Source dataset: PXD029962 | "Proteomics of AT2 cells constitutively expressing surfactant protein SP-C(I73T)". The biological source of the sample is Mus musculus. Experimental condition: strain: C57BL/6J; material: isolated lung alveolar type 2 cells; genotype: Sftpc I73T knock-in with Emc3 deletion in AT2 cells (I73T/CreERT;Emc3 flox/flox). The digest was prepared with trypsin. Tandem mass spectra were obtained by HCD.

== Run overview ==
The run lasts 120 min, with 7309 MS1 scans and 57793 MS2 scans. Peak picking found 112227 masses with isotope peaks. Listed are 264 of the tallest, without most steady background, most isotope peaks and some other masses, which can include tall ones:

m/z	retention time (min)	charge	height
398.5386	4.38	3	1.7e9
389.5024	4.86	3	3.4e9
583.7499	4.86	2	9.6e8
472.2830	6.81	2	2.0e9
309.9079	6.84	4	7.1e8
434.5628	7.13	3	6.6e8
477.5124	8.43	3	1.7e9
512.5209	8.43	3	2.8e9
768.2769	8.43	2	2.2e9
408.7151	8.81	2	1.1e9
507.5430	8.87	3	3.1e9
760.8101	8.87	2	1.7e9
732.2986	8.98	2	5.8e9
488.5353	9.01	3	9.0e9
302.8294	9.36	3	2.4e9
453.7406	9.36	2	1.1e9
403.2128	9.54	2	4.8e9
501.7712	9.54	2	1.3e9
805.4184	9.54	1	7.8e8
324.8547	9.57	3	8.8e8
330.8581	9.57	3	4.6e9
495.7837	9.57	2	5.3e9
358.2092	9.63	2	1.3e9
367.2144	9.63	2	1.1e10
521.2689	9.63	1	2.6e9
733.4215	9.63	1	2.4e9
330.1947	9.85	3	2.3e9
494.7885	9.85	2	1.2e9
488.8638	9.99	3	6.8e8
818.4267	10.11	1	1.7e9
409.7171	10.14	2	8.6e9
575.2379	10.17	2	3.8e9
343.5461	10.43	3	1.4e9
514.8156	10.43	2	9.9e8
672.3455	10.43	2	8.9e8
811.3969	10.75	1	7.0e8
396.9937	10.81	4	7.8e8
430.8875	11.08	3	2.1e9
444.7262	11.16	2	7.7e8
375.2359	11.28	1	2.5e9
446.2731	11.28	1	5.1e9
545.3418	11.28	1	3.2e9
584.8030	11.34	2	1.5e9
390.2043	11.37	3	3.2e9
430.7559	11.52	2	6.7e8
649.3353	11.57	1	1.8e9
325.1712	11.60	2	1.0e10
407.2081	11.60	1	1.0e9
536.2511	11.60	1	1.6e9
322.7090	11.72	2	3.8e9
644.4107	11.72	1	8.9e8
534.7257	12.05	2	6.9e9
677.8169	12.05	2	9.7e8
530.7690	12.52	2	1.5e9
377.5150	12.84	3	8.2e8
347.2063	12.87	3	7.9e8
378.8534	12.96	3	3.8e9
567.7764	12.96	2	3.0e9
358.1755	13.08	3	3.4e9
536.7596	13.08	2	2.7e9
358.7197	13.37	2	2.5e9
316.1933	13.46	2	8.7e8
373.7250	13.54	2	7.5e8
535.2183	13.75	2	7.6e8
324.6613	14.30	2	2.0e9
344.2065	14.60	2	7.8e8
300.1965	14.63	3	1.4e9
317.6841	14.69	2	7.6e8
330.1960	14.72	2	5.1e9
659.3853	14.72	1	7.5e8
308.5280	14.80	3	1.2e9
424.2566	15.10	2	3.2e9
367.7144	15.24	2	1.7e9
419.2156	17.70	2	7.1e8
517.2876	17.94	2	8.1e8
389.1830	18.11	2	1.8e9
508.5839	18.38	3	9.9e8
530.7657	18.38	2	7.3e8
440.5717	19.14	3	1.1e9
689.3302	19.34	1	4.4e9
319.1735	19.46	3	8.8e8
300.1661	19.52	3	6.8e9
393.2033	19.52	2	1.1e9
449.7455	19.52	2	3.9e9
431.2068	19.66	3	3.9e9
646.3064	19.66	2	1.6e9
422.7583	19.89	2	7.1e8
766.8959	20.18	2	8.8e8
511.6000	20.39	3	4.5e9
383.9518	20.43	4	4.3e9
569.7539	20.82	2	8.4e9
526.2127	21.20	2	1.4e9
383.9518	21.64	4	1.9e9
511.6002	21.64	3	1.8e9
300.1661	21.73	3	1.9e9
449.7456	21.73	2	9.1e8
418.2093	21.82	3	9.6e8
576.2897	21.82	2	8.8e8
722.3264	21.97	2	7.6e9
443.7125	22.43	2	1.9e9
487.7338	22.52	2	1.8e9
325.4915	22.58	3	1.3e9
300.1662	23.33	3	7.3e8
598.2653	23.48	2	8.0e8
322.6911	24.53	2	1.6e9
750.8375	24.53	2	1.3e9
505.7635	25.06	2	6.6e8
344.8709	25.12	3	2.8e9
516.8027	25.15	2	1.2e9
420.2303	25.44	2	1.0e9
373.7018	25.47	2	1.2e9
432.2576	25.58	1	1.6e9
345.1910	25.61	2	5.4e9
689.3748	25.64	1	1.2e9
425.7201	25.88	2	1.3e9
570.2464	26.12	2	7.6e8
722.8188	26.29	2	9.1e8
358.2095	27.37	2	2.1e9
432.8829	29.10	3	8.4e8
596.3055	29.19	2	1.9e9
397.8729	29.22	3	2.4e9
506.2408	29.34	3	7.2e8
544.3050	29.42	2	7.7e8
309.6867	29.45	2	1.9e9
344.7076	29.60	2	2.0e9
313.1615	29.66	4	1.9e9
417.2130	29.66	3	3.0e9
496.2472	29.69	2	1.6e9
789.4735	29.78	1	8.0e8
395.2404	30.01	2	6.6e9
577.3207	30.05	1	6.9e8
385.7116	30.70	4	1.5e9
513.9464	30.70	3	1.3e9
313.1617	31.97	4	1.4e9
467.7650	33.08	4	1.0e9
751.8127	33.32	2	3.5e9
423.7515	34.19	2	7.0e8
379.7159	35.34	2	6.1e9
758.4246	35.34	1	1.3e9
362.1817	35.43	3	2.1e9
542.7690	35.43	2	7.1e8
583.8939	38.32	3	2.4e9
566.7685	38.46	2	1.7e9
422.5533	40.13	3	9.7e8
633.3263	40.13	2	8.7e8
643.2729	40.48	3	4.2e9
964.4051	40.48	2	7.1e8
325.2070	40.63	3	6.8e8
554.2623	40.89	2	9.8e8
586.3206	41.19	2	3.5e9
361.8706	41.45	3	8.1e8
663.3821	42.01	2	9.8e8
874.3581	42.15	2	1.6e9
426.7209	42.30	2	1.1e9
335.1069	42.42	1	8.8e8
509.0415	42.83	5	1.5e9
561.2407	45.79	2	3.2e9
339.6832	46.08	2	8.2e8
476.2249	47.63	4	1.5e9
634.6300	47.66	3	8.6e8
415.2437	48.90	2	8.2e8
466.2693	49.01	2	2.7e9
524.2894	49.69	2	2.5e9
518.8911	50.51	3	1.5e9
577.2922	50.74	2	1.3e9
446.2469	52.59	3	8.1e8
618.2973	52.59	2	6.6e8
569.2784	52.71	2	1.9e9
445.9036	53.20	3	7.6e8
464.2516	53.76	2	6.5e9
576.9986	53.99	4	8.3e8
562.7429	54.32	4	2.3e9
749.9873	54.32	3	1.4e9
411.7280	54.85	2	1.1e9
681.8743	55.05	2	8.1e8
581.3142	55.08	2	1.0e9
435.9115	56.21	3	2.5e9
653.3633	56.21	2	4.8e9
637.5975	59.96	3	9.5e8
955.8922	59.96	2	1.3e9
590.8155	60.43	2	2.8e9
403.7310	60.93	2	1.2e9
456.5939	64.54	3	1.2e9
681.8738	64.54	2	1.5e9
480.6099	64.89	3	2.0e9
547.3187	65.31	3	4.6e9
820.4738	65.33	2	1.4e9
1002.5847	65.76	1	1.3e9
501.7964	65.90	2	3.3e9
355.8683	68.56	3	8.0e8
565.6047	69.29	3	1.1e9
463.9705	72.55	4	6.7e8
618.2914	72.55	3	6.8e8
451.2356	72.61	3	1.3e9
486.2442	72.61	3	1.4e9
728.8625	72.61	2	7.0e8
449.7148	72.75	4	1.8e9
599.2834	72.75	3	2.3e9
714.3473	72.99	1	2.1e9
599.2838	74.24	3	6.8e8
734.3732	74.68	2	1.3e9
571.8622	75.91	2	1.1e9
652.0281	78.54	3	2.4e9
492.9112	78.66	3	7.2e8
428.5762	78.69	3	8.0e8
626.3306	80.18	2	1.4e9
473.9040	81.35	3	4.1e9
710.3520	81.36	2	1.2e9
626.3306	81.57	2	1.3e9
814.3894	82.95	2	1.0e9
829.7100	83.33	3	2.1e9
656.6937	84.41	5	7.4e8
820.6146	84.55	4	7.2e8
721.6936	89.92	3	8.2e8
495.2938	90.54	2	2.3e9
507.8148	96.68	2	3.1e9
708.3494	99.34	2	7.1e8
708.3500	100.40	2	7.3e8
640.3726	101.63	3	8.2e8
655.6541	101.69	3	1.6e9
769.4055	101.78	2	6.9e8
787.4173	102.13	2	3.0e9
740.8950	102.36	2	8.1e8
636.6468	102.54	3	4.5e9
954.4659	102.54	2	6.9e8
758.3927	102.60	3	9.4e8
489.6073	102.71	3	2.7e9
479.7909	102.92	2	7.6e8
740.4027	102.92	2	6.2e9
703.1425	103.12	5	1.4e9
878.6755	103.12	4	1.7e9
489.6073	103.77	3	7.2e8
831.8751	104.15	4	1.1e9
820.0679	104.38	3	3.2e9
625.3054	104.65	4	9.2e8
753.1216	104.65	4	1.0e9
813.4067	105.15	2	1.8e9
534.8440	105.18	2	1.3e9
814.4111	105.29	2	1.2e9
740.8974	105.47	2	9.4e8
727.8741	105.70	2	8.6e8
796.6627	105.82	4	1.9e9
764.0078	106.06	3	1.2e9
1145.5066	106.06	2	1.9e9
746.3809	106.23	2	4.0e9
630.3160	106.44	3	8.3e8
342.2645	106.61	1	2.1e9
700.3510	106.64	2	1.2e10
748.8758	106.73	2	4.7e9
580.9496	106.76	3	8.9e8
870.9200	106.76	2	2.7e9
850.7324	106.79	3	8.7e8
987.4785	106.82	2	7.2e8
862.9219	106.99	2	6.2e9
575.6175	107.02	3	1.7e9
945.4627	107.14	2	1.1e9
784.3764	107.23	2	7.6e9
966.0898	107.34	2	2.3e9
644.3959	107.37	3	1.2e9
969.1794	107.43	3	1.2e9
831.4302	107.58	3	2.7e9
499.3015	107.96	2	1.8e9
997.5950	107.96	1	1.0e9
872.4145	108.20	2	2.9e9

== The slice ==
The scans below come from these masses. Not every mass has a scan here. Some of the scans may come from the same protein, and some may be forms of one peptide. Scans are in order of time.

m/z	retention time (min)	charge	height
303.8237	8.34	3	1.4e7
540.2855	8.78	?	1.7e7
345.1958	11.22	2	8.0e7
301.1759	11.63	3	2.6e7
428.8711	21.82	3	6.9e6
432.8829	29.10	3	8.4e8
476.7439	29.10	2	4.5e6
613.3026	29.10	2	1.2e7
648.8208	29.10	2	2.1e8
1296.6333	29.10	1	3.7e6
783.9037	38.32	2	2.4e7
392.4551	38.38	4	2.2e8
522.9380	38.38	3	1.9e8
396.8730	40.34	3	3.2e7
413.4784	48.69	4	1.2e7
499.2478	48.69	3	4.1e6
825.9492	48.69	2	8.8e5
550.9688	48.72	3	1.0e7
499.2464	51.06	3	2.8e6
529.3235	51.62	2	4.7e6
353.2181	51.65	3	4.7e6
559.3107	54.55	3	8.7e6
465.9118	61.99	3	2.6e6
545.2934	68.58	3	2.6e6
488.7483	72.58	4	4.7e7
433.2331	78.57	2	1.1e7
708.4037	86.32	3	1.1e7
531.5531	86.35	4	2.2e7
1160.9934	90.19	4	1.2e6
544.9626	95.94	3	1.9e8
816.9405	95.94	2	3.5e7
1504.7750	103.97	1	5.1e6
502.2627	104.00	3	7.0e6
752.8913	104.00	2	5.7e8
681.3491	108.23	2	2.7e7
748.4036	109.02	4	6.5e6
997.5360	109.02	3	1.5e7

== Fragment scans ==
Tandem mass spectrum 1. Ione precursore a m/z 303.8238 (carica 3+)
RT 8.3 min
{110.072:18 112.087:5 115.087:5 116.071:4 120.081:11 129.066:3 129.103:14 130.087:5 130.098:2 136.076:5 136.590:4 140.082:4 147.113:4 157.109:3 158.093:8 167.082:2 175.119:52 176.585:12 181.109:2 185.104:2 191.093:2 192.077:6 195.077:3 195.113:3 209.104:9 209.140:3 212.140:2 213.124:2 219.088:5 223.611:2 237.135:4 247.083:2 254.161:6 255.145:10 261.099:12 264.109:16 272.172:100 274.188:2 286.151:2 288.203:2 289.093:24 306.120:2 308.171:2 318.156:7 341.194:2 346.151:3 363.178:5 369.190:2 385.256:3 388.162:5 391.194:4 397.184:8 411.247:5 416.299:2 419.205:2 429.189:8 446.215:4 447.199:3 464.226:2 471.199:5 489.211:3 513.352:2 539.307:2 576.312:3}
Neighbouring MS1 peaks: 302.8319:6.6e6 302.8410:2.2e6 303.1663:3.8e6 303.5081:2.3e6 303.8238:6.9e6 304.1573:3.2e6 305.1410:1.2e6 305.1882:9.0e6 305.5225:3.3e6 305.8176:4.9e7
Identified fragments: y1 +R at 175.119; y2 +P at 272.172; y2^2 at 136.590; y1-18 at 157.109; y2-18 at 254.161; y2-17 at 255.145; y3-18 at 369.190; b3-17 at 306.120; a2 at 158.093; internal AH-28 at 181.109; internal AH at 209.104; internal HV-28 at 209.140; internal HV at 237.135; internal AHV at 308.171; immonium H at 110.072; immonium R-17 at 112.087
Likeliest peptide: NAHVTDPR - weak

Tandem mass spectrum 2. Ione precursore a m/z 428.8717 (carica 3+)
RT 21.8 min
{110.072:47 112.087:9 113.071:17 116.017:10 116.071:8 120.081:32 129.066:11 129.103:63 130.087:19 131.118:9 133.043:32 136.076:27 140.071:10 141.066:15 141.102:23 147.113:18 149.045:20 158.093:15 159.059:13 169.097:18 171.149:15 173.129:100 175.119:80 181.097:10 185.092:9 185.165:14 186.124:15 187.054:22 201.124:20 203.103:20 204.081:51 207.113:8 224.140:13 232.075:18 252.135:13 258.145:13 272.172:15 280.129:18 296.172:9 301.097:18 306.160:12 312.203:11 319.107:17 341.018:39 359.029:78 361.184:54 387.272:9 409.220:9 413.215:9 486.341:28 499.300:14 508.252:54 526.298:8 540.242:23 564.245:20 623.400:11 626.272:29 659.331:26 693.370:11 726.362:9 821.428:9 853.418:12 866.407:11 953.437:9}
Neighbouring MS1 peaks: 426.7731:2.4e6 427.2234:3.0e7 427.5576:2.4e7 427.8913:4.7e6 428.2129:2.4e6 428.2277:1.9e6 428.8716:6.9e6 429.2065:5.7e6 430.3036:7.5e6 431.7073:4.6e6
Identified fragments: y1 +R at 175.119; y2 +M at 306.160; y4 +EE at 564.245; y7 +SSK at 866.407; y8 +S at 953.437; b2 +SL at 201.124; b7^2 at 361.184; y1-17 at 158.093; a2 at 173.129; immonium R-17 at 112.087
Likeliest peptide: SLMSSSKEEMR - very strong

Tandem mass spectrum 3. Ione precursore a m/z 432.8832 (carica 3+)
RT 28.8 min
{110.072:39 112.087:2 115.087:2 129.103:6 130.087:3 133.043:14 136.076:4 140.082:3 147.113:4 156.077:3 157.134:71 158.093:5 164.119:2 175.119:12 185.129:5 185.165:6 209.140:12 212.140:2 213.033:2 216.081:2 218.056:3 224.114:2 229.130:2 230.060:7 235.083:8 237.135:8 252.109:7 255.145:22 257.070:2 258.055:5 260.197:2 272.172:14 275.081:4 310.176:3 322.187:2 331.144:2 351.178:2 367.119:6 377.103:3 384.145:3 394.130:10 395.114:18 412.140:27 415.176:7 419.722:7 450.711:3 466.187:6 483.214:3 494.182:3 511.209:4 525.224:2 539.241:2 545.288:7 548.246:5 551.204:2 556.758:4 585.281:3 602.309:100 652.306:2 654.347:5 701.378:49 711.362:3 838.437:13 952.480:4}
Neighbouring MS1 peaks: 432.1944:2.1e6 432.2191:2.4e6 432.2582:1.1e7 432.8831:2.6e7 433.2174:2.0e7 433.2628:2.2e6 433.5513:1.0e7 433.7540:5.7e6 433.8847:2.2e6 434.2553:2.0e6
Identified fragments: y1 +R at 175.119; y2 +P at 272.172; y4 +LC[+57.0215] at 545.288; y5 +G at 602.309; y6 +V at 701.378; y7 +H at 838.437; y7^2 at 419.722; y8 +N at 952.480; y9^2 +C[+57.0215] at 556.758; b2 +AI at 185.129; y1-17 at 158.093; y2-17 at 255.145; y3-17 at 415.176; y5-17 at 585.281; y9-17^2 at 548.246; a2 at 157.134; internal HV-28 at 209.140; internal NH-28 at 224.114; internal HV at 237.135; internal NH at 252.109; internal C[+57.0215]N at 275.081; internal GLC[+57.0215] at 331.144; internal NHV at 351.178; internal C[+57.0215]NH at 412.140; internal C[+57.0215]NHV at 511.209; internal IC[+57.0215]NH at 525.224; immonium H at 110.072; immonium R-17 at 112.087; immonium C(cam) at 133.043
Likeliest peptide: AIC[+57.0215]NHVGLC[+57.0215]PR - very strong

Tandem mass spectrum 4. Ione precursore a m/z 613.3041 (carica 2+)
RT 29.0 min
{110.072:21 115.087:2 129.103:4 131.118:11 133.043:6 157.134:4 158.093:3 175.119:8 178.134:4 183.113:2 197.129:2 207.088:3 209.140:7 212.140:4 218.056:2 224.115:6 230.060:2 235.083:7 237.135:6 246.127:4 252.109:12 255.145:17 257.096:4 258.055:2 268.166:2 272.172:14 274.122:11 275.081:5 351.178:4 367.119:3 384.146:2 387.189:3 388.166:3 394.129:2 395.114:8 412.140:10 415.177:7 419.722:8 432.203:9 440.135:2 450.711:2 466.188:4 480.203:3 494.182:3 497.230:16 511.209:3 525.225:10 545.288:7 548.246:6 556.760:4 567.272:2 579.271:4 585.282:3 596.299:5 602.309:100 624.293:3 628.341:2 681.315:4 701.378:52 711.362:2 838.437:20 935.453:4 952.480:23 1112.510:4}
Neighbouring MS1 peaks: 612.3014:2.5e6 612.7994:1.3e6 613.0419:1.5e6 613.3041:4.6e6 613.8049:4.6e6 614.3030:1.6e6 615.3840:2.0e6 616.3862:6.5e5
Against scan 3, this peptide measures about 71.03 Da lighter. The two peak together, so the shorter may have broken off the longer in the ion source. Shared peaks include scan 3's y2, y4, y5, y6, y7, y7^2, y8 and y9^2.
Identified fragments: y1 +R at 175.119; y2 +P at 272.172; y3 +C[+57.0215] at 432.203; y4 +L at 545.288; y5 +G at 602.309; y6 +V at 701.378; y7 +H at 838.437; y7^2 at 419.722; y8 +N at 952.480; y9 +C[+57.0215] at 1112.510; y9^2 at 556.760; b2 +IC[+57.0215] at 274.122; b3 +N at 388.166; b4 +H at 525.225; b5 +V at 624.293; b6 +G at 681.315; y1-17 at 158.093; y2-17 at 255.145; y3-17 at 415.177; y5-17 at 585.282; y8-17 at 935.453; y9-17^2 at 548.246; a2 at 246.127; a4 at 497.230; a5 at 596.299; internal HV-28 at 209.140; internal NH-28 at 224.115; internal HV at 237.135; internal NH at 252.109; internal C[+57.0215]N at 275.081; internal NHV at 351.178; internal C[+57.0215]NH at 412.140; internal C[+57.0215]NHV at 511.209; immonium H at 110.072; immonium C(cam) at 133.043
Likeliest peptide: IC[+57.0215]NHVGLC[+57.0215]PR - very strong

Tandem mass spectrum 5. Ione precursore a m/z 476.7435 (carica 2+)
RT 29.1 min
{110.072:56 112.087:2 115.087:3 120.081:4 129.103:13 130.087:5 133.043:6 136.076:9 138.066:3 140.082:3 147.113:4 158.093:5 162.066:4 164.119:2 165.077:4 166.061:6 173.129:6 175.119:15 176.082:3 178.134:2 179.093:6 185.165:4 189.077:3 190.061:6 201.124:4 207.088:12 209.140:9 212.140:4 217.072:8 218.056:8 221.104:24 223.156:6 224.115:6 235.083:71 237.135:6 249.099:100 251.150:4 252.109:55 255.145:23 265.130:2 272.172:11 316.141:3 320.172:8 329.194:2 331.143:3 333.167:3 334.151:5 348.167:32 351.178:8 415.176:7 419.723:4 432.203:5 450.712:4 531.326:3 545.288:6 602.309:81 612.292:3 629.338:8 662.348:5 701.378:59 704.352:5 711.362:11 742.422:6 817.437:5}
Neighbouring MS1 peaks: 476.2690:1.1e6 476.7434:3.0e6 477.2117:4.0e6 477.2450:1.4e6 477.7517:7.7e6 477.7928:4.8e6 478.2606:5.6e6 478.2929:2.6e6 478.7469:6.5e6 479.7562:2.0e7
Against scan 4, this peptide measures about 273.12 Da lighter. The two peak together, so the shorter may have broken off the longer in the ion source. Recurring here: scan 4's y1, y2, y3, y4, y5, y6 and y7^2. Shifted by that mass: scan 4's b4 to 252.109 (b2 here), b5 to 351.178 (b3 here).
Identified fragments: y1 +R at 175.119; y2 +P at 272.172; y3 +C[+57.0215] at 432.203; y4 +L at 545.288; y5 +G at 602.309; y6 +V at 701.378; y7^2 +H at 419.723; b2 +NH at 252.109; b3 +V at 351.178; y1-17 at 158.093; y2-17 at 255.145; y3-17 at 415.176; b2-17 at 235.083; b3-18 at 333.167; b3-17 at 334.151; a2 at 224.115; internal HV-28 at 209.140; internal HV at 237.135; internal GLC[+57.0215] at 331.143; immonium H at 110.072; immonium R-17 at 112.087; immonium C(cam) at 133.043
Likeliest peptide: NHVGLC[+57.0215]PR - very strong

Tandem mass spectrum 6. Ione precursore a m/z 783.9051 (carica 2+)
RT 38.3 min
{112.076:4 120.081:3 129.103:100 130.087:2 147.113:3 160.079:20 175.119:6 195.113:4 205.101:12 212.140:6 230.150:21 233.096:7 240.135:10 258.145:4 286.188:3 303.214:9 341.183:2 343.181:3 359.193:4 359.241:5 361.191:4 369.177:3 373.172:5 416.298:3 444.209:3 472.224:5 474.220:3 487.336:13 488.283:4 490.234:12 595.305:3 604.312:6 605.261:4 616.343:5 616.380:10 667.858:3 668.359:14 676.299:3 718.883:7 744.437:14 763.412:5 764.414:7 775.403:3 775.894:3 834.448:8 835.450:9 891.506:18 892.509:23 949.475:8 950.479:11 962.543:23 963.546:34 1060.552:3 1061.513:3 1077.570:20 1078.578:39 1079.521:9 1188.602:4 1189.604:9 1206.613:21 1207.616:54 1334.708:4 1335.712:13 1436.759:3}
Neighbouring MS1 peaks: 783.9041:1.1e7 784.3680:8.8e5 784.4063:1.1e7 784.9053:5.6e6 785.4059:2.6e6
Identified fragments: y1 +K at 147.113; y2 +R at 303.214; y3 +I at 416.298; y4 +A at 487.336; y5 +E at 616.380; y6 +Q at 744.437; y7 +F at 891.506; y8 +A at 962.543; y9 +D at 1077.570; y10 +E at 1206.613; y11 +K at 1334.708; y11^2 at 667.858; b2 +MT at 233.096; b3 +K at 361.191; b4 +E at 490.234; b5 +D at 605.261; b6 +A at 676.299; y1-18 at 129.103; y1-17 at 130.087; y2-17 at 286.188; y9-17 at 1060.552; y10-18 at 1188.602; b3-18 at 343.181; b4-18 at 472.224; a2 at 205.101; internal TKE-18 at 341.183; internal TKE at 359.193; internal KED at 373.172; internal KEDA at 444.209; internal TKED at 474.220; immonium F at 120.081
Likeliest peptide: MTKEDAFQEAIRK - very strong

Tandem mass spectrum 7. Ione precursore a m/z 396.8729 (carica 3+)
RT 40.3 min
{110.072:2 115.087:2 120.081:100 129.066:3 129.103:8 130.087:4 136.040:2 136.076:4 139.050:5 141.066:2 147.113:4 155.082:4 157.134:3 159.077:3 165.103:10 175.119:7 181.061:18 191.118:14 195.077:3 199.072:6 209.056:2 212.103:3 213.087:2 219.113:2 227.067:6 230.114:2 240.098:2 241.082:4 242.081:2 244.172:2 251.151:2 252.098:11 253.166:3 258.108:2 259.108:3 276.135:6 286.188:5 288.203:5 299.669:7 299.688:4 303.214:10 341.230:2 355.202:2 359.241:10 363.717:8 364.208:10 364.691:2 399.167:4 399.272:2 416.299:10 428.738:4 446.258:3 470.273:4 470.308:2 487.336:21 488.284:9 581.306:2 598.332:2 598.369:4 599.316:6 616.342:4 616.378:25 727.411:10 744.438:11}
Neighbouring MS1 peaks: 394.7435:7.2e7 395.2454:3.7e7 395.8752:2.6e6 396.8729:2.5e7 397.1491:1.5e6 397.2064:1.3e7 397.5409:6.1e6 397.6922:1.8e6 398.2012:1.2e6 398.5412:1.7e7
Relative to scan 6, this peptide measures about 378.20 Da lighter. Recurring here: scan 6's y1, y2, y3, y4, y5 and y6. Shifted by that mass: scan 6's b5 to 227.067 (b2 here).
Identified fragments: y1 +K at 147.113; y2 +R at 303.214; y3 +I at 416.299; y4 +A at 487.336; y4^2 at 244.172; y5 +E at 616.378; y6 +Q at 744.438; y7^2 +F at 446.258; b2 +ED[-18.0106] at 227.067; y1-18 at 129.103; y1-17 at 130.087; y2-17 at 286.188; y3-17 at 399.272; y4-17 at 470.308; y5-18 at 598.369; y5-18^2 at 299.688; y6-17 at 727.411; y6-18^2 at 363.717; y6-17^2 at 364.208; b2-18 at 209.056; a2 at 199.072; internal AF-28 at 191.118; internal AF at 219.113; internal QE-28 at 230.114; internal QE-18 at 240.098; internal QE at 258.108; internal FQ at 276.135; internal AIR at 341.230; internal EAIR at 470.273; immonium F at 120.081
Likeliest peptide: ED[-18.0106]AFQEAIRK - weak; E[-18.0106]DAFQEAIRK - very weak
The doubt is over which residue is modified.

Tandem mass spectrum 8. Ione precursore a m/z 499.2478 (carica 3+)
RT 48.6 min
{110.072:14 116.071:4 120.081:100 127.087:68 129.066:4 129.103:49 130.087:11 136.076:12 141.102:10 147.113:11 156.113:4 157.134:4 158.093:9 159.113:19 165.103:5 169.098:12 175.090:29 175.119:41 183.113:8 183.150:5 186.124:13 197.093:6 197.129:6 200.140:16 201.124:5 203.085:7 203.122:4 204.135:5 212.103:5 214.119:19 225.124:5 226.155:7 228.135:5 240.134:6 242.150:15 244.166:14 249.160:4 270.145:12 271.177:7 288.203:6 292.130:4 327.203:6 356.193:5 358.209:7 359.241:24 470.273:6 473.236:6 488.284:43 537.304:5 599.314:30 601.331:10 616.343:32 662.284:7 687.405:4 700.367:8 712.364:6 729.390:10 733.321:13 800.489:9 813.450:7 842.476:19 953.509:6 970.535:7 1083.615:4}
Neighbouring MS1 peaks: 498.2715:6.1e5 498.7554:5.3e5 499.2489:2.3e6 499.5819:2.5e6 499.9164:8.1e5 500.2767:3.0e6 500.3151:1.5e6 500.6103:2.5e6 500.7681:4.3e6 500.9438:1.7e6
Identified fragments: y1 +R at 175.119; y2 +I at 288.203; y3 +A at 359.241; y4 +E at 488.284; y5 +Q at 616.343; b5 at 662.284; b6 +A at 733.321; y1-17 at 158.093; y2-17 at 271.177; y4-18 at 470.273; y5-17 at 599.314; immonium F at 120.081
Likeliest peptide: MTK[+57.0215]EDAFQEAIR - very weak; [+57.0215]-MTKEDAFQEAIR - very weak; MTKE[+57.0215]DAFQEAIR - very weak
The doubt is over which residue is modified.

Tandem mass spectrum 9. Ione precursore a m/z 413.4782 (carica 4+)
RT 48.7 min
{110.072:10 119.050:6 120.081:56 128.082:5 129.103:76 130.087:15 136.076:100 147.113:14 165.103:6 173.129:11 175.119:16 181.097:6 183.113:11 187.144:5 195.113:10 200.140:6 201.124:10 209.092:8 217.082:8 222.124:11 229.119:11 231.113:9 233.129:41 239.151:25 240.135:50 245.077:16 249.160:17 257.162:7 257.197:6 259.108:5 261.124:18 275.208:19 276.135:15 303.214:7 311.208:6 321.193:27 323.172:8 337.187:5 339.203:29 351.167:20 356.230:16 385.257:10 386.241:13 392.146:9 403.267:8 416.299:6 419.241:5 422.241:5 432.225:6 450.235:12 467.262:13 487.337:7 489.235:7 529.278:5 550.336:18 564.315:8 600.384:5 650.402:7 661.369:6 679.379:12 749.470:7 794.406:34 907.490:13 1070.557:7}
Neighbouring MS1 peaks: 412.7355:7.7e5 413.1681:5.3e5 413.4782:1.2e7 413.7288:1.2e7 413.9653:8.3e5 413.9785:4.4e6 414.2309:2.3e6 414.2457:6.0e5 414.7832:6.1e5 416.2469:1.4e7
Identified fragments: y1 +K at 147.113; y2 +K at 275.208; y3 +Q at 403.267; y4 +F at 550.336; y5 +E at 679.379; y6 +D at 794.406; y7 +L at 907.490; y8 +Y at 1070.557; b2 +QK at 257.162; b3 +V at 356.230; y1-18 at 129.103; y1-17 at 130.087; y2-18 at 257.197; y3-18 at 385.257; y3-17 at 386.241; y5-18 at 661.369; b2-18 at 239.151; b2-17 at 240.135; b3-17 at 339.203; b4-17 at 467.262; b5-17 at 564.315; internal LD-28 at 201.124; internal DE-28 at 217.082; internal LD at 229.119; internal PY-28 at 233.129; internal DE at 245.077; internal PY at 261.124; internal FQ at 276.135; internal DEF at 392.146; internal PYLD at 489.235; immonium F at 120.081; immonium Y at 136.076
Likeliest peptide: QKVQPYLDEFQKK - very strong

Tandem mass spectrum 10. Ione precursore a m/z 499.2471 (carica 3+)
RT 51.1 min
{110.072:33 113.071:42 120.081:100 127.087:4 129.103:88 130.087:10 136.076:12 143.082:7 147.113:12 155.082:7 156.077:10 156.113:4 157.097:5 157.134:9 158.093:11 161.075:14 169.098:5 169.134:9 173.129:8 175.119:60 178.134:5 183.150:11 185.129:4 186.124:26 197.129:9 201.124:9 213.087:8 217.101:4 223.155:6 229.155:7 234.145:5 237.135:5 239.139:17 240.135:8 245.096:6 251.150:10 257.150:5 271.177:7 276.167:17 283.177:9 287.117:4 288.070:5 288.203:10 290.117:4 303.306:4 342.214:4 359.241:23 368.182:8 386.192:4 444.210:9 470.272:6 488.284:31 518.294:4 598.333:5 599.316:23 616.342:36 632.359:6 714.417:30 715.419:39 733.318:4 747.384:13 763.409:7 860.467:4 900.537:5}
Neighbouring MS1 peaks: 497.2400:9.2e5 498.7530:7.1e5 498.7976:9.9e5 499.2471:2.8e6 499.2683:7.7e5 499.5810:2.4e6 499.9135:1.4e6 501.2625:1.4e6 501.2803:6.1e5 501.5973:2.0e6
Identified fragments: y1 +R at 175.119; y2 +I at 288.203; y3 +A at 359.241; y4 +E at 488.284; y5 +Q at 616.342; y6 +F at 763.409; b2 +[+57.0215]-MT at 290.117; b6 at 733.318; y1-17 at 158.093; y2-17 at 271.177; y3-17 at 342.214; y4-18 at 470.272; y5-18 at 598.333; y5-17 at 599.316; a1 at 161.075; internal KEDA at 444.210; immonium F at 120.081
Likeliest peptide: [+57.0215]-MTKEDAFQEAIR - weak; MTK[+57.0215]EDAFQEAIR - very weak
The doubt is over which residue is modified.

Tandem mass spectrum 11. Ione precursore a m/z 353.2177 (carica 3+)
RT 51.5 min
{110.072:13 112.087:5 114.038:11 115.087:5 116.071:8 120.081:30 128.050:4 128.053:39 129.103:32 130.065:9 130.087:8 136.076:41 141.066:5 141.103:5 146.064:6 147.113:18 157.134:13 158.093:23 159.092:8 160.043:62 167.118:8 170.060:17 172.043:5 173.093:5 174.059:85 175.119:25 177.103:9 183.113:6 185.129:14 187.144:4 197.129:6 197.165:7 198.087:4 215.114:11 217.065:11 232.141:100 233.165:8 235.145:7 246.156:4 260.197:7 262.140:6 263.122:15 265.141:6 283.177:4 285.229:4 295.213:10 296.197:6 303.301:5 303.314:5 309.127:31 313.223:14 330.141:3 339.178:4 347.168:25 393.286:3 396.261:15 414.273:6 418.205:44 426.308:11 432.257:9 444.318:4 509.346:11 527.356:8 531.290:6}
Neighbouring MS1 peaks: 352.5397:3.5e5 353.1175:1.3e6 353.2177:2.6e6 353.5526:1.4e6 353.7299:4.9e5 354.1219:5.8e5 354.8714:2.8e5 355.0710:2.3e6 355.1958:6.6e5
Identified fragments: y1 +R at 175.119; y2 +G at 232.141; y3 +D at 347.168; y4 +A at 418.205; y5 +L at 531.290; b3 +KAL at 313.223; b4 +L at 426.308; b5 +T at 527.356; y1-17 at 158.093; y2-17 at 215.114; y3-17 at 330.141; b2-17 at 183.113; b3-18 at 295.213; b3-17 at 296.197; b5-18 at 509.346; a3 at 285.229; immonium R-17 at 112.087
Likeliest peptide: KALLTLADGR - very strong

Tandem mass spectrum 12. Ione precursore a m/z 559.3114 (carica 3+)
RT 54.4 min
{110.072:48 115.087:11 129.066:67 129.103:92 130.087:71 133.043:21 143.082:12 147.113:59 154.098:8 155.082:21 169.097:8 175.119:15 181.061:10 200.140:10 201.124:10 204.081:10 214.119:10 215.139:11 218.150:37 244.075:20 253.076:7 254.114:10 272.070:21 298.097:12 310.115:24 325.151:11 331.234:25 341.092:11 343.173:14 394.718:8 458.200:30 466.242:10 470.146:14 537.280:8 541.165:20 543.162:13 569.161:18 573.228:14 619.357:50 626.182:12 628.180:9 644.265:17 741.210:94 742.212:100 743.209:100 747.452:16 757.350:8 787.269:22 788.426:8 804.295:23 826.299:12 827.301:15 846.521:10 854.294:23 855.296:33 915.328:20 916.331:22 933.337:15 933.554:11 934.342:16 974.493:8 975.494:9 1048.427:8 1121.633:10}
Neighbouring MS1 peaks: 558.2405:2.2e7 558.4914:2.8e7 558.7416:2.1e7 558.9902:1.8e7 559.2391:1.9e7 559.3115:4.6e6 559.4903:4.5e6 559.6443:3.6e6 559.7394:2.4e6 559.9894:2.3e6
Identified fragments: y1 +R at 175.119; y5 at 619.357; y6 +K at 747.452; y7 +V at 846.521; y8 +S at 933.554; y10 +ST at 1121.633; b3-17 at 254.114; b4-17 at 325.151; b6-18 at 466.242; b7-18 at 537.280
Likeliest peptide: QAAAAAASTSVKPIFSR - strong

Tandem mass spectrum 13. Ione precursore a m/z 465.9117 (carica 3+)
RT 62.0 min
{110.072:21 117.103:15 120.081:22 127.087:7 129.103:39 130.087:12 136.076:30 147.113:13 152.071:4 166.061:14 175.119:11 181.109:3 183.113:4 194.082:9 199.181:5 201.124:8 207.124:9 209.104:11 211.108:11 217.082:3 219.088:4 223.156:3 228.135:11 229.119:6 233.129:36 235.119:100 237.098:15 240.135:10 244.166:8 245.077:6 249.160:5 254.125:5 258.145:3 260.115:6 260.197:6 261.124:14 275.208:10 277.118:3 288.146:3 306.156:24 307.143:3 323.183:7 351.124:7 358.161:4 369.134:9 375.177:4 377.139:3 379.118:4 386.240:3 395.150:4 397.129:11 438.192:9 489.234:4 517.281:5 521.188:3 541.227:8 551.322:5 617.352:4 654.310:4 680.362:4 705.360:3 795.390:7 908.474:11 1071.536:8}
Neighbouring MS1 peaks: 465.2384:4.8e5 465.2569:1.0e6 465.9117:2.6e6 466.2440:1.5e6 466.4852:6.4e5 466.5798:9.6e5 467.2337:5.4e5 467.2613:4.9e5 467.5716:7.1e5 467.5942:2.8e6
Identified fragments: y1 +K at 147.113; y2 +K at 275.208; y4 +FQ[+0.9840] at 551.322; y5 +E at 680.362; y6 +D at 795.390; y7 +L at 908.474; y8 +Y at 1071.536; b2 +VQ at 228.135; y1-18 at 129.103; y1-17 at 130.087; y3-18 at 386.240; b2-17 at 211.108; internal LDE at 358.161; internal PYLD at 489.234; internal DEFQ[+0.9840] at 521.188; immonium F at 120.081; immonium Y at 136.076
Likeliest peptide: VQPYLDEFQ[+0.9840]KK - very strong

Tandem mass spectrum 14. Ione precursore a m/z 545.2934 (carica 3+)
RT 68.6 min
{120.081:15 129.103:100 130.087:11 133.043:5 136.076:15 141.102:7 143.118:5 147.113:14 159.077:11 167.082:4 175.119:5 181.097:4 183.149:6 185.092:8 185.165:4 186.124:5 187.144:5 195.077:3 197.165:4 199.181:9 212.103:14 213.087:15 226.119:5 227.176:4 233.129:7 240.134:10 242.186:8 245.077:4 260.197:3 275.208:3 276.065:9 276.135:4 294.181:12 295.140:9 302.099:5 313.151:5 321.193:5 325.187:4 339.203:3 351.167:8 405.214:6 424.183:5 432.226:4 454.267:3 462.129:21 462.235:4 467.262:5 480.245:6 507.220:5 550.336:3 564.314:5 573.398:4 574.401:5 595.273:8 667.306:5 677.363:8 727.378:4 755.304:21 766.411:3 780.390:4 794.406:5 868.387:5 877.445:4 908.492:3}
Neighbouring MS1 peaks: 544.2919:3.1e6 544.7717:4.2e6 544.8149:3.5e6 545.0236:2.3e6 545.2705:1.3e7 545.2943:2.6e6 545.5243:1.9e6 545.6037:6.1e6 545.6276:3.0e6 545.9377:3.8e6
Against scan 9, this peptide measures about 17.03 Da lighter. Recurring here: that scan's y1, y2, y4 and y6. Moved by the same mass: scan 9's b2 to 240.134, b3 to 339.203.
Identified fragments: y1 +K at 147.113; y2 +K at 275.208; y4 +FQ at 550.336; y6 +DE at 794.406; b2 +[-17.0265]-QK at 240.134; b3 +V at 339.203; b4 +Q at 467.262; b5 +P at 564.314; b6 +Y at 727.378; y1-18 at 129.103; y1-17 at 130.087; b3-18 at 321.193; immonium F at 120.081; immonium Y at 136.076
Likeliest peptide: [-17.0265]-QKVQPYLDEFQKK - very strong

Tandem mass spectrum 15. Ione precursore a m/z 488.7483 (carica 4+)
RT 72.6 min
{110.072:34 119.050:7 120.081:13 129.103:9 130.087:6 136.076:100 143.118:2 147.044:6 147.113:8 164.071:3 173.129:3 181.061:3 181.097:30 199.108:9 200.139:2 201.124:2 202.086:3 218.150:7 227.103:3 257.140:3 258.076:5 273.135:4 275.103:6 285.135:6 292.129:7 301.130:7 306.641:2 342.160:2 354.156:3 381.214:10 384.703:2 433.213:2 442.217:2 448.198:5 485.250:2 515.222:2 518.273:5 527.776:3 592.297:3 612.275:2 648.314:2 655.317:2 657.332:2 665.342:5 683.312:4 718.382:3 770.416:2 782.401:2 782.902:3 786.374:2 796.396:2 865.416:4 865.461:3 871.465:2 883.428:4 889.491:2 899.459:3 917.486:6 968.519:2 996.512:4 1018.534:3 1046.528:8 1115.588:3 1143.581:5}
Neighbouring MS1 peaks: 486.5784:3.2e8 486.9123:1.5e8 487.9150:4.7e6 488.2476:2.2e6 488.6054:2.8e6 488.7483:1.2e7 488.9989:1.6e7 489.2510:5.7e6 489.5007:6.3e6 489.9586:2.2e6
Identified fragments: y1 +K at 147.113; y2 +A at 218.150; y3 +Y at 381.214; y4 +H at 518.273; y5 +F at 665.342; y7 +SI at 865.461; y14^2 at 782.401; b2 +YQ at 292.129; y1-18 at 129.103; y1-17 at 130.087; y2-18 at 200.139; y2-17 at 201.124; y5-17 at 648.314; b2-17 at 275.103; internal PE-28 at 199.108; internal PE at 227.103; internal FH-28 at 257.140; internal HY-28 at 273.135; internal FH at 285.135; internal HY at 301.130; internal FHY at 448.198; internal SIFH at 485.250; internal PEGGRD at 612.275; immonium H at 110.072; immonium F at 120.081; immonium Y at 136.076; y14^2 M+1 at 782.902
Likeliest peptide: YQPEGGRDAISIFHYAK - very strong

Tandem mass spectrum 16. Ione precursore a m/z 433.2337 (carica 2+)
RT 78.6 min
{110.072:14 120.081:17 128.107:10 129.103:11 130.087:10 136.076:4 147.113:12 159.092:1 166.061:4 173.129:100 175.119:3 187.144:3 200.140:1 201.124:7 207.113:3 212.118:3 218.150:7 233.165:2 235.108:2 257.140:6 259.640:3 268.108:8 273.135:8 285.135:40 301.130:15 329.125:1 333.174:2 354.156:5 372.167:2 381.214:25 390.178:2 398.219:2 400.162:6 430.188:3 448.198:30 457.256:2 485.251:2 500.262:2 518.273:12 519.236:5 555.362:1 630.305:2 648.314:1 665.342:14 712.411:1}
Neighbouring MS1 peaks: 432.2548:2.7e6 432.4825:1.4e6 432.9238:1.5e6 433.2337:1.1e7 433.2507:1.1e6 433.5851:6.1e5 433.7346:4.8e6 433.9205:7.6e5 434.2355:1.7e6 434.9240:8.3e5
Compared with scan 15, the neutral mass is about 1086.51 Da lighter. Shared peaks include scan 15's y1, y2, y3, y4 and y5.
Identified fragments: y1 +K at 147.113; y2 +A at 218.150; y3 +Y at 381.214; y4 +H at 518.273; y4^2 at 259.640; y5 +F at 665.342; y5^2 at 333.174; b2 +SI at 201.124; b4 +FH at 485.251; b5 +Y at 648.314; y1-18 at 129.103; y1-17 at 130.087; y2-18 at 200.140; y4-18 at 500.262; b5-18 at 630.305; a2 at 173.129; a4 at 457.256; internal YA-28 at 207.113; internal YA at 235.108; internal FH-28 at 257.140; internal HY-28 at 273.135; internal FH at 285.135; internal HY at 301.130; internal HYA at 372.167; internal IFH at 398.219; internal FHY at 448.198; internal FHYA at 519.236; immonium H at 110.072; immonium F at 120.081; immonium Y at 136.076
Likeliest peptide: SIFHYAK - very strong

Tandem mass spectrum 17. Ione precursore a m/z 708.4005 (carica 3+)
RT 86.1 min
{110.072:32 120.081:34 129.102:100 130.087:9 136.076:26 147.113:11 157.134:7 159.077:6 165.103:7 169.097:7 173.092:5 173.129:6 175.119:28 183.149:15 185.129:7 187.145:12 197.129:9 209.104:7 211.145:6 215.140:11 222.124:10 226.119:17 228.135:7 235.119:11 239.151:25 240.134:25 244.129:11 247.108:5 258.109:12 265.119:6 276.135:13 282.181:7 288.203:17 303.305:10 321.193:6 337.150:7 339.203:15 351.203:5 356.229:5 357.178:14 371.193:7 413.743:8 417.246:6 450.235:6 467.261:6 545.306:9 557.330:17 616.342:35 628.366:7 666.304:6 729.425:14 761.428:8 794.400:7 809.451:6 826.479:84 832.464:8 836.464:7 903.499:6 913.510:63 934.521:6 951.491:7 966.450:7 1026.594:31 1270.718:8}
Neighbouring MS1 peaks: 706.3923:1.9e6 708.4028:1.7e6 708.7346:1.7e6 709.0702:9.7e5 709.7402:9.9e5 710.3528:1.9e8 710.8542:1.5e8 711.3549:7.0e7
Identified fragments: y1 +R at 175.119; y2 +L at 288.203; y3 +E at 417.246; y4 +Q at 545.306; y5 +A at 616.342; y6 +L at 729.425; y7 +P at 826.479; y7^2 at 413.743; y8 +S at 913.510; y9 +L at 1026.594; b3 +QKV at 356.229; y7-17 at 809.451; b2-18 at 239.151; b2-17 at 240.134; b2-18^2 at 120.081; b3-17 at 339.203; b4-17 at 467.261; b7-18 at 836.464; b8-18 at 951.491; internal LA-28 at 157.134; internal PL-28 at 183.149; internal LA at 185.129; internal PL at 211.145; internal VQ at 228.135; internal DK at 244.129; internal QE at 258.109; internal PLA at 282.181; internal VQE at 357.178; internal QEL at 371.193
Likeliest peptide: QKVQELQDKLSPLAQELR - very strong

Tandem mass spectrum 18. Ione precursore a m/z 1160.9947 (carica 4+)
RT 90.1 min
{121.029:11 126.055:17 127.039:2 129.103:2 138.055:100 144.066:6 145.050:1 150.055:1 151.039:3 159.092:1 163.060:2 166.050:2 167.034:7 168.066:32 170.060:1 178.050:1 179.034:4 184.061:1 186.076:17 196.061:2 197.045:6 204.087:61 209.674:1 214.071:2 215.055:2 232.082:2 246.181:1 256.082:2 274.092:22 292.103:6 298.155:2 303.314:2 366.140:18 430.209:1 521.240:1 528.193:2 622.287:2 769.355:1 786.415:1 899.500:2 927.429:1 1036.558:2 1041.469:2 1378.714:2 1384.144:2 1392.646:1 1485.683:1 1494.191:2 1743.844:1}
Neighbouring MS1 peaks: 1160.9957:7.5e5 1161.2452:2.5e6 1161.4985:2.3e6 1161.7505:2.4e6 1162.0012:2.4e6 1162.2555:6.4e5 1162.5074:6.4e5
Identified fragments: y2 +VK at 246.181; y4 +C[+57.0215]D at 521.240; y5 +T at 622.287; y6 +F at 769.355; y8 +GT at 927.429; y9 +N at 1041.469; b3 +WKD at 430.209; b7 at 786.415; b8 +I at 899.500; b9 +H at 1036.558; b12 +NLD at 1378.714; b15 +YSD at 1743.844; y1-18 at 129.103; b2-17 at 298.155; oxonium HexNAc fragment at 138.055; oxonium HexNAc fragment at 144.066; oxonium HexNAc-2H2O at 168.066; oxonium HexNAc-H2O at 186.076; oxonium HexNAc at 204.087; oxonium NeuAc-H2O at 274.092; oxonium NeuAc at 292.103; oxonium HexHexNAc at 366.140; oxonium Hex2HexNAc at 528.193; Y0^2 at 1392.646; Y1^2 at 1494.191; immonium W at 159.092
Likeliest peptide: WKDGSIVIHNLDYSDNGTFTC[+57.0215]DVK, glycosylated (about 1857 Da of glycan, composition uncertain) - strong

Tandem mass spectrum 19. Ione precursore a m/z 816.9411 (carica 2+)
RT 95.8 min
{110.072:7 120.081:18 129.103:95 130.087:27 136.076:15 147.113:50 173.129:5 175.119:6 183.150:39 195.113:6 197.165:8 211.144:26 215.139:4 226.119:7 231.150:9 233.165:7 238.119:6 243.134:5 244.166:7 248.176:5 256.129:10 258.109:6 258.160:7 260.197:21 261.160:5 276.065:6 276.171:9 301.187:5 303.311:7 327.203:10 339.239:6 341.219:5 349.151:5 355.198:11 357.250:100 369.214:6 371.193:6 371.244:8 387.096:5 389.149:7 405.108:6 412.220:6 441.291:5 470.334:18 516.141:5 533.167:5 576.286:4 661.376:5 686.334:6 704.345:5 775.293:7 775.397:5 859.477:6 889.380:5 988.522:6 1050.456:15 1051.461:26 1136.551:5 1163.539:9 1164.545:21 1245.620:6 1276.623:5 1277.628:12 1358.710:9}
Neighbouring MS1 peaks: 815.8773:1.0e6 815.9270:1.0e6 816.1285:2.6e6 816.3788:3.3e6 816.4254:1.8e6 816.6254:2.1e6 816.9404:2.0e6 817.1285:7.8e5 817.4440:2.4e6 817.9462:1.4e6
Identified fragments: y1 +K at 147.113; y2 +L at 260.197; y3 +P at 357.250; y4 +L at 470.334; b2 +KF at 276.171; b6 at 775.397; b8 +C[+57.0215]D at 1050.456; b9 +I at 1163.539; b10 +L at 1276.623; y1-18 at 129.103; y1-17 at 130.087; y3-18 at 339.239; b2-18 at 258.160; b3-18 at 371.244; a2 at 248.176; internal LEQ at 371.193; internal EC[+57.0215]D-18 at 387.096; internal C[+57.0215]DI at 389.149; internal EC[+57.0215]D at 405.108; internal QEC[+57.0215]D at 533.167; immonium F at 120.081
Likeliest peptide: KFLEQEC[+57.0215]DILPLK - very strong

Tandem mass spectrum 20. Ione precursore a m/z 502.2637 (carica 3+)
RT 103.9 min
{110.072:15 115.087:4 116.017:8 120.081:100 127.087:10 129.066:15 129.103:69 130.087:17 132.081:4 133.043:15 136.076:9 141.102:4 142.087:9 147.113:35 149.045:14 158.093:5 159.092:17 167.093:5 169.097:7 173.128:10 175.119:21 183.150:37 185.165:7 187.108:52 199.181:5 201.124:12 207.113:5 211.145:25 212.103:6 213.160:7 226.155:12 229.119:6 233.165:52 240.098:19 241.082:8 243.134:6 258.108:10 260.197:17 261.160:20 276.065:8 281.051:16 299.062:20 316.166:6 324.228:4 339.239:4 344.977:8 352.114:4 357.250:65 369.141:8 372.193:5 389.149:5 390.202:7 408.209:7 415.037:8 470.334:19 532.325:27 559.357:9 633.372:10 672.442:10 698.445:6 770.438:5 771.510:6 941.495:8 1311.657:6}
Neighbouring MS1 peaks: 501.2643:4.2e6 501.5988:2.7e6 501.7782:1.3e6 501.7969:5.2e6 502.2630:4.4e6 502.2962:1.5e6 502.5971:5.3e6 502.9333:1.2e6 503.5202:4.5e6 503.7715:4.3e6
Relative to scan 19, the neutral mass is about 128.10 Da lighter. The peaks in common include that scan's y1, y2, y3 and y4.
Identified fragments: y1 +K at 147.113; y2 +L at 260.197; y3 +P at 357.250; y4 +L at 470.334; y6 +DI at 698.445; b2 +FL at 261.160; b3 +E at 390.202; y1-18 at 129.103; y1-17 at 130.087; y3-18 at 339.239; b3-18 at 372.193; a2 at 233.165; internal ILP at 324.228; internal C[+57.0215]DI at 389.149; immonium F at 120.081; immonium C(cam) at 133.043
Likeliest peptide: FLEQEC[+57.0215]DILPLK - very strong

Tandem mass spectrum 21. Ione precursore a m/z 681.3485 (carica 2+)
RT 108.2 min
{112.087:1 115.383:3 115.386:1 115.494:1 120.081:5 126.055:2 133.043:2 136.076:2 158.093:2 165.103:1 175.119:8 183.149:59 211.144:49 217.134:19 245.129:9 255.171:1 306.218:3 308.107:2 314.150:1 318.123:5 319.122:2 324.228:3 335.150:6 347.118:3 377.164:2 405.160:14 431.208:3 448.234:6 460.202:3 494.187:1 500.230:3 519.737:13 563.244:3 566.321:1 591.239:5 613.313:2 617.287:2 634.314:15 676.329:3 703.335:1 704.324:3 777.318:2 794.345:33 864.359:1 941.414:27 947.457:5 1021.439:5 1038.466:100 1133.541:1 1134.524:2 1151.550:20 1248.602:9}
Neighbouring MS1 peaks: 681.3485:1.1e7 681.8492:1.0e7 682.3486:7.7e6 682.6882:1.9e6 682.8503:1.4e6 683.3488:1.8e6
Identified fragments: y1 +R at 175.119; y2 +C[+57.0215] at 335.150; y3 +L at 448.234; y4 +W at 634.314; y5 +C[+57.0215] at 794.345; y6 +F at 941.414; y7 +P at 1038.466; y7^2 at 519.737; y8 +L at 1151.550; y9 +P at 1248.602; b2 +IP at 211.144; b3 +L at 324.228; y1-17 at 158.093; y2-17 at 318.123; y3-17 at 431.208; y4-17 at 617.287; y5-17 at 777.318; y7-17 at 1021.439; y8-17 at 1134.524; b3-18 at 306.218; a2 at 183.149; internal PF-28 at 217.134; internal PF at 245.129; internal FC[+57.0215] at 308.107; internal C[+57.0215]W-28 at 319.122; internal C[+57.0215]W at 347.118; internal PFC[+57.0215] at 405.160; internal C[+57.0215]WL at 460.202; internal FC[+57.0215]W at 494.187; internal PFC[+57.0215]W at 591.239; internal PFC[+57.0215]WL at 704.324; internal PFC[+57.0215]WLC[+57.0215] at 864.359; immonium R-17 at 112.087; immonium F at 120.081; immonium C(cam) at 133.043
Likeliest peptide: IPLPFC[+57.0215]WLC[+57.0215]R - very strong

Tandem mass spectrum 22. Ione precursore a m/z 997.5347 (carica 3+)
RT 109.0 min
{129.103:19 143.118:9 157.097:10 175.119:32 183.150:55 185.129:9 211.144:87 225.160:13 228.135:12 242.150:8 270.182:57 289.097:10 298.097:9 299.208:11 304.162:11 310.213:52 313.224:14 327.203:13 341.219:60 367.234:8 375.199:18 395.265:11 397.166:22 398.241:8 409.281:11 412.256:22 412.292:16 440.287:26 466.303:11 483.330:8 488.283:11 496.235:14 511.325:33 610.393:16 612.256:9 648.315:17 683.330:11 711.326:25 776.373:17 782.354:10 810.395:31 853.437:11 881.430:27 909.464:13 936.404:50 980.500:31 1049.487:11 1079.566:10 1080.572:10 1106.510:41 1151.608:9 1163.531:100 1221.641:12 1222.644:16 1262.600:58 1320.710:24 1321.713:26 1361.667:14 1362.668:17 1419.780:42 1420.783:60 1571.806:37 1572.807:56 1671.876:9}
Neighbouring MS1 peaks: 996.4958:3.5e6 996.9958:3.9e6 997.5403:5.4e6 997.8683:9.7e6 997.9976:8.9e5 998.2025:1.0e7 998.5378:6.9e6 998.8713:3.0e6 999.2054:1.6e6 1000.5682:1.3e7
Identified fragments: y1 +R at 175.119; y2 +E at 304.162; y3 +A at 375.199; y4 +L at 488.283; y5 +C[+57.0215] at 648.315; y6 +Q at 776.373; y7 +C[+57.0215] at 936.404; y8 +I at 1049.487; y9 +G at 1106.510; y10 +G at 1163.531; y11 +V at 1262.600; y12 +V at 1361.667; y14 +PL at 1571.806; b2 +GV at 157.097; b3 +L at 270.182; b4 +A at 341.219; b5 +V at 440.287; b6 +A at 511.325; b7 +V at 610.393; b12 at 1221.641; b13 +V at 1320.710; b14 +V at 1419.780; a2 at 129.103; a4 at 313.224; a5 at 412.292; a6 at 483.330; internal PL-28 at 183.150; internal LA at 185.129; internal PL at 211.144; internal QV at 228.135; internal AVA at 242.150; internal C[+57.0215]Q at 289.097; internal C[+57.0215]H at 298.097; internal VPL at 310.213; internal VGGI at 327.203; internal VC[+57.0215]H at 397.166; internal VVPL at 409.281; internal PLVVG at 466.303; internal VC[+57.0215]HV at 496.235; b12 M+1 at 1222.644; b13 M+1 at 1321.713; y12 M+1 at 1362.668; b14 M+1 at 1420.783; y14 M+1 at 1572.807
Likeliest peptide: GVLAVAVSQVC[+57.0215]HVVPLVVGGIC[+57.0215]QC[+57.0215]LAER - very strong

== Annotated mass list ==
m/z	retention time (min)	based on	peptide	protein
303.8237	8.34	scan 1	NAHVTDPR (uncertain)	Ndufa6, if the peptide is right
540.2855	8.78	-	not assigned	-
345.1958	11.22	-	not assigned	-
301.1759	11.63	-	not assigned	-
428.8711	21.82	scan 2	SLMSSSKEEMR	Ecpas
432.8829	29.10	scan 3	AIC[+57.0215]NHVGLC[+57.0215]PR	Sftpb
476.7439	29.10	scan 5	NHVGLC[+57.0215]PR	Sftpb
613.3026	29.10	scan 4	IC[+57.0215]NHVGLC[+57.0215]PR	Sftpb
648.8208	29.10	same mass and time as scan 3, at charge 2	AIC[+57.0215]NHVGLC[+57.0215]PR	Sftpb
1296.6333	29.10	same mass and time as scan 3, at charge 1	AIC[+57.0215]NHVGLC[+57.0215]PR	Sftpb
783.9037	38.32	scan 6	MTKEDAFQEAIRK	Sftpb
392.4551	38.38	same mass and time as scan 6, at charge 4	MTKEDAFQEAIRK	Sftpb
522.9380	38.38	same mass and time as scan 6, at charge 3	MTKEDAFQEAIRK	Sftpb
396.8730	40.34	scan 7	ED[-18.0106]AFQEAIRK (site uncertain)	Sftpb
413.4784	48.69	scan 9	QKVQPYLDEFQKK	APOA1 of Bos taurus, a contaminant
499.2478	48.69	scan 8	MTK[+57.0215]EDAFQEAIR (only a guess)	Sftpb, if the peptide is right
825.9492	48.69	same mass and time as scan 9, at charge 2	QKVQPYLDEFQKK	APOA1 of Bos taurus, a contaminant
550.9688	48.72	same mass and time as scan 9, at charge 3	QKVQPYLDEFQKK	APOA1 of Bos taurus, a contaminant
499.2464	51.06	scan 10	[+57.0215]-MTKEDAFQEAIR (uncertain)	Sftpb, if the peptide is right
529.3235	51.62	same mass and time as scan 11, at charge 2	KALLTLADGR	Anxa3
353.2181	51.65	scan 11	KALLTLADGR	Anxa3
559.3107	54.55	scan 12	QAAAAAASTSVKPIFSR	Ndufa6
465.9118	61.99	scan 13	VQPYLDEFQ[+0.9840]KK	APOA1 of Bos taurus, a contaminant
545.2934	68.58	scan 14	[-17.0265]-QKVQPYLDEFQKK	APOA1 of Bos taurus, a contaminant
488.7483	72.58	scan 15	YQPEGGRDAISIFHYAK	Mpz
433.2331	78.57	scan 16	SIFHYAK	Mpz
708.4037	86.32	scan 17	QKVQELQDKLSPLAQELR	APOA1 of Bos taurus, a contaminant
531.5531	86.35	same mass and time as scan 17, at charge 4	QKVQELQDKLSPLAQELR	APOA1 of Bos taurus, a contaminant
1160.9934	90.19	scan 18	WKDGSIVIHNLDYSDNGTFTC[+57.0215]DVK carrying about 1857 Da of N-glycan of unsettled composition	Mpz
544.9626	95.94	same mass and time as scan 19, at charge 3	KFLEQEC[+57.0215]DILPLK	Sftpb
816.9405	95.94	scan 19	KFLEQEC[+57.0215]DILPLK	Sftpb
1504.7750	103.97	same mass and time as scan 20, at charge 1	FLEQEC[+57.0215]DILPLK	Sftpb
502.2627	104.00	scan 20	FLEQEC[+57.0215]DILPLK	Sftpb
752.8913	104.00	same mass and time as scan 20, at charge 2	FLEQEC[+57.0215]DILPLK	Sftpb
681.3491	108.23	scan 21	IPLPFC[+57.0215]WLC[+57.0215]R	Sftpb
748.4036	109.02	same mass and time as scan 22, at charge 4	GVLAVAVSQVC[+57.0215]HVVPLVVGGIC[+57.0215]QC[+57.0215]LAER	Sftpb
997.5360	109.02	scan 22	GVLAVAVSQVC[+57.0215]HVVPLVVGGIC[+57.0215]QC[+57.0215]LAER	Sftpb

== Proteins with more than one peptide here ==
- Scans 3, 4, 5, 6, 7, 19, 20, 21 and 22: 9 peptides of Pulmonary surfactant-associated protein B (Sftpb, P50405). These scans cover residues 81-105, 134-144, 194-203 and 216-243 of its 377 residues. Scans 8 and 10 may belong here too.
- Scans 9, 13, 14 and 17: 3 peptides of Apolipoprotein A-I (APOA1, P15497, Bos taurus), a common contaminant. These scans cover residues 118-130 and 155-172 of its 265 residues.
- Scans 15, 16 and 18: 3 peptides of Myelin protein P0 (Mpz, A0A5F8MPM4). These scans cover residues 68-84 and 107-130 of its 312 residues.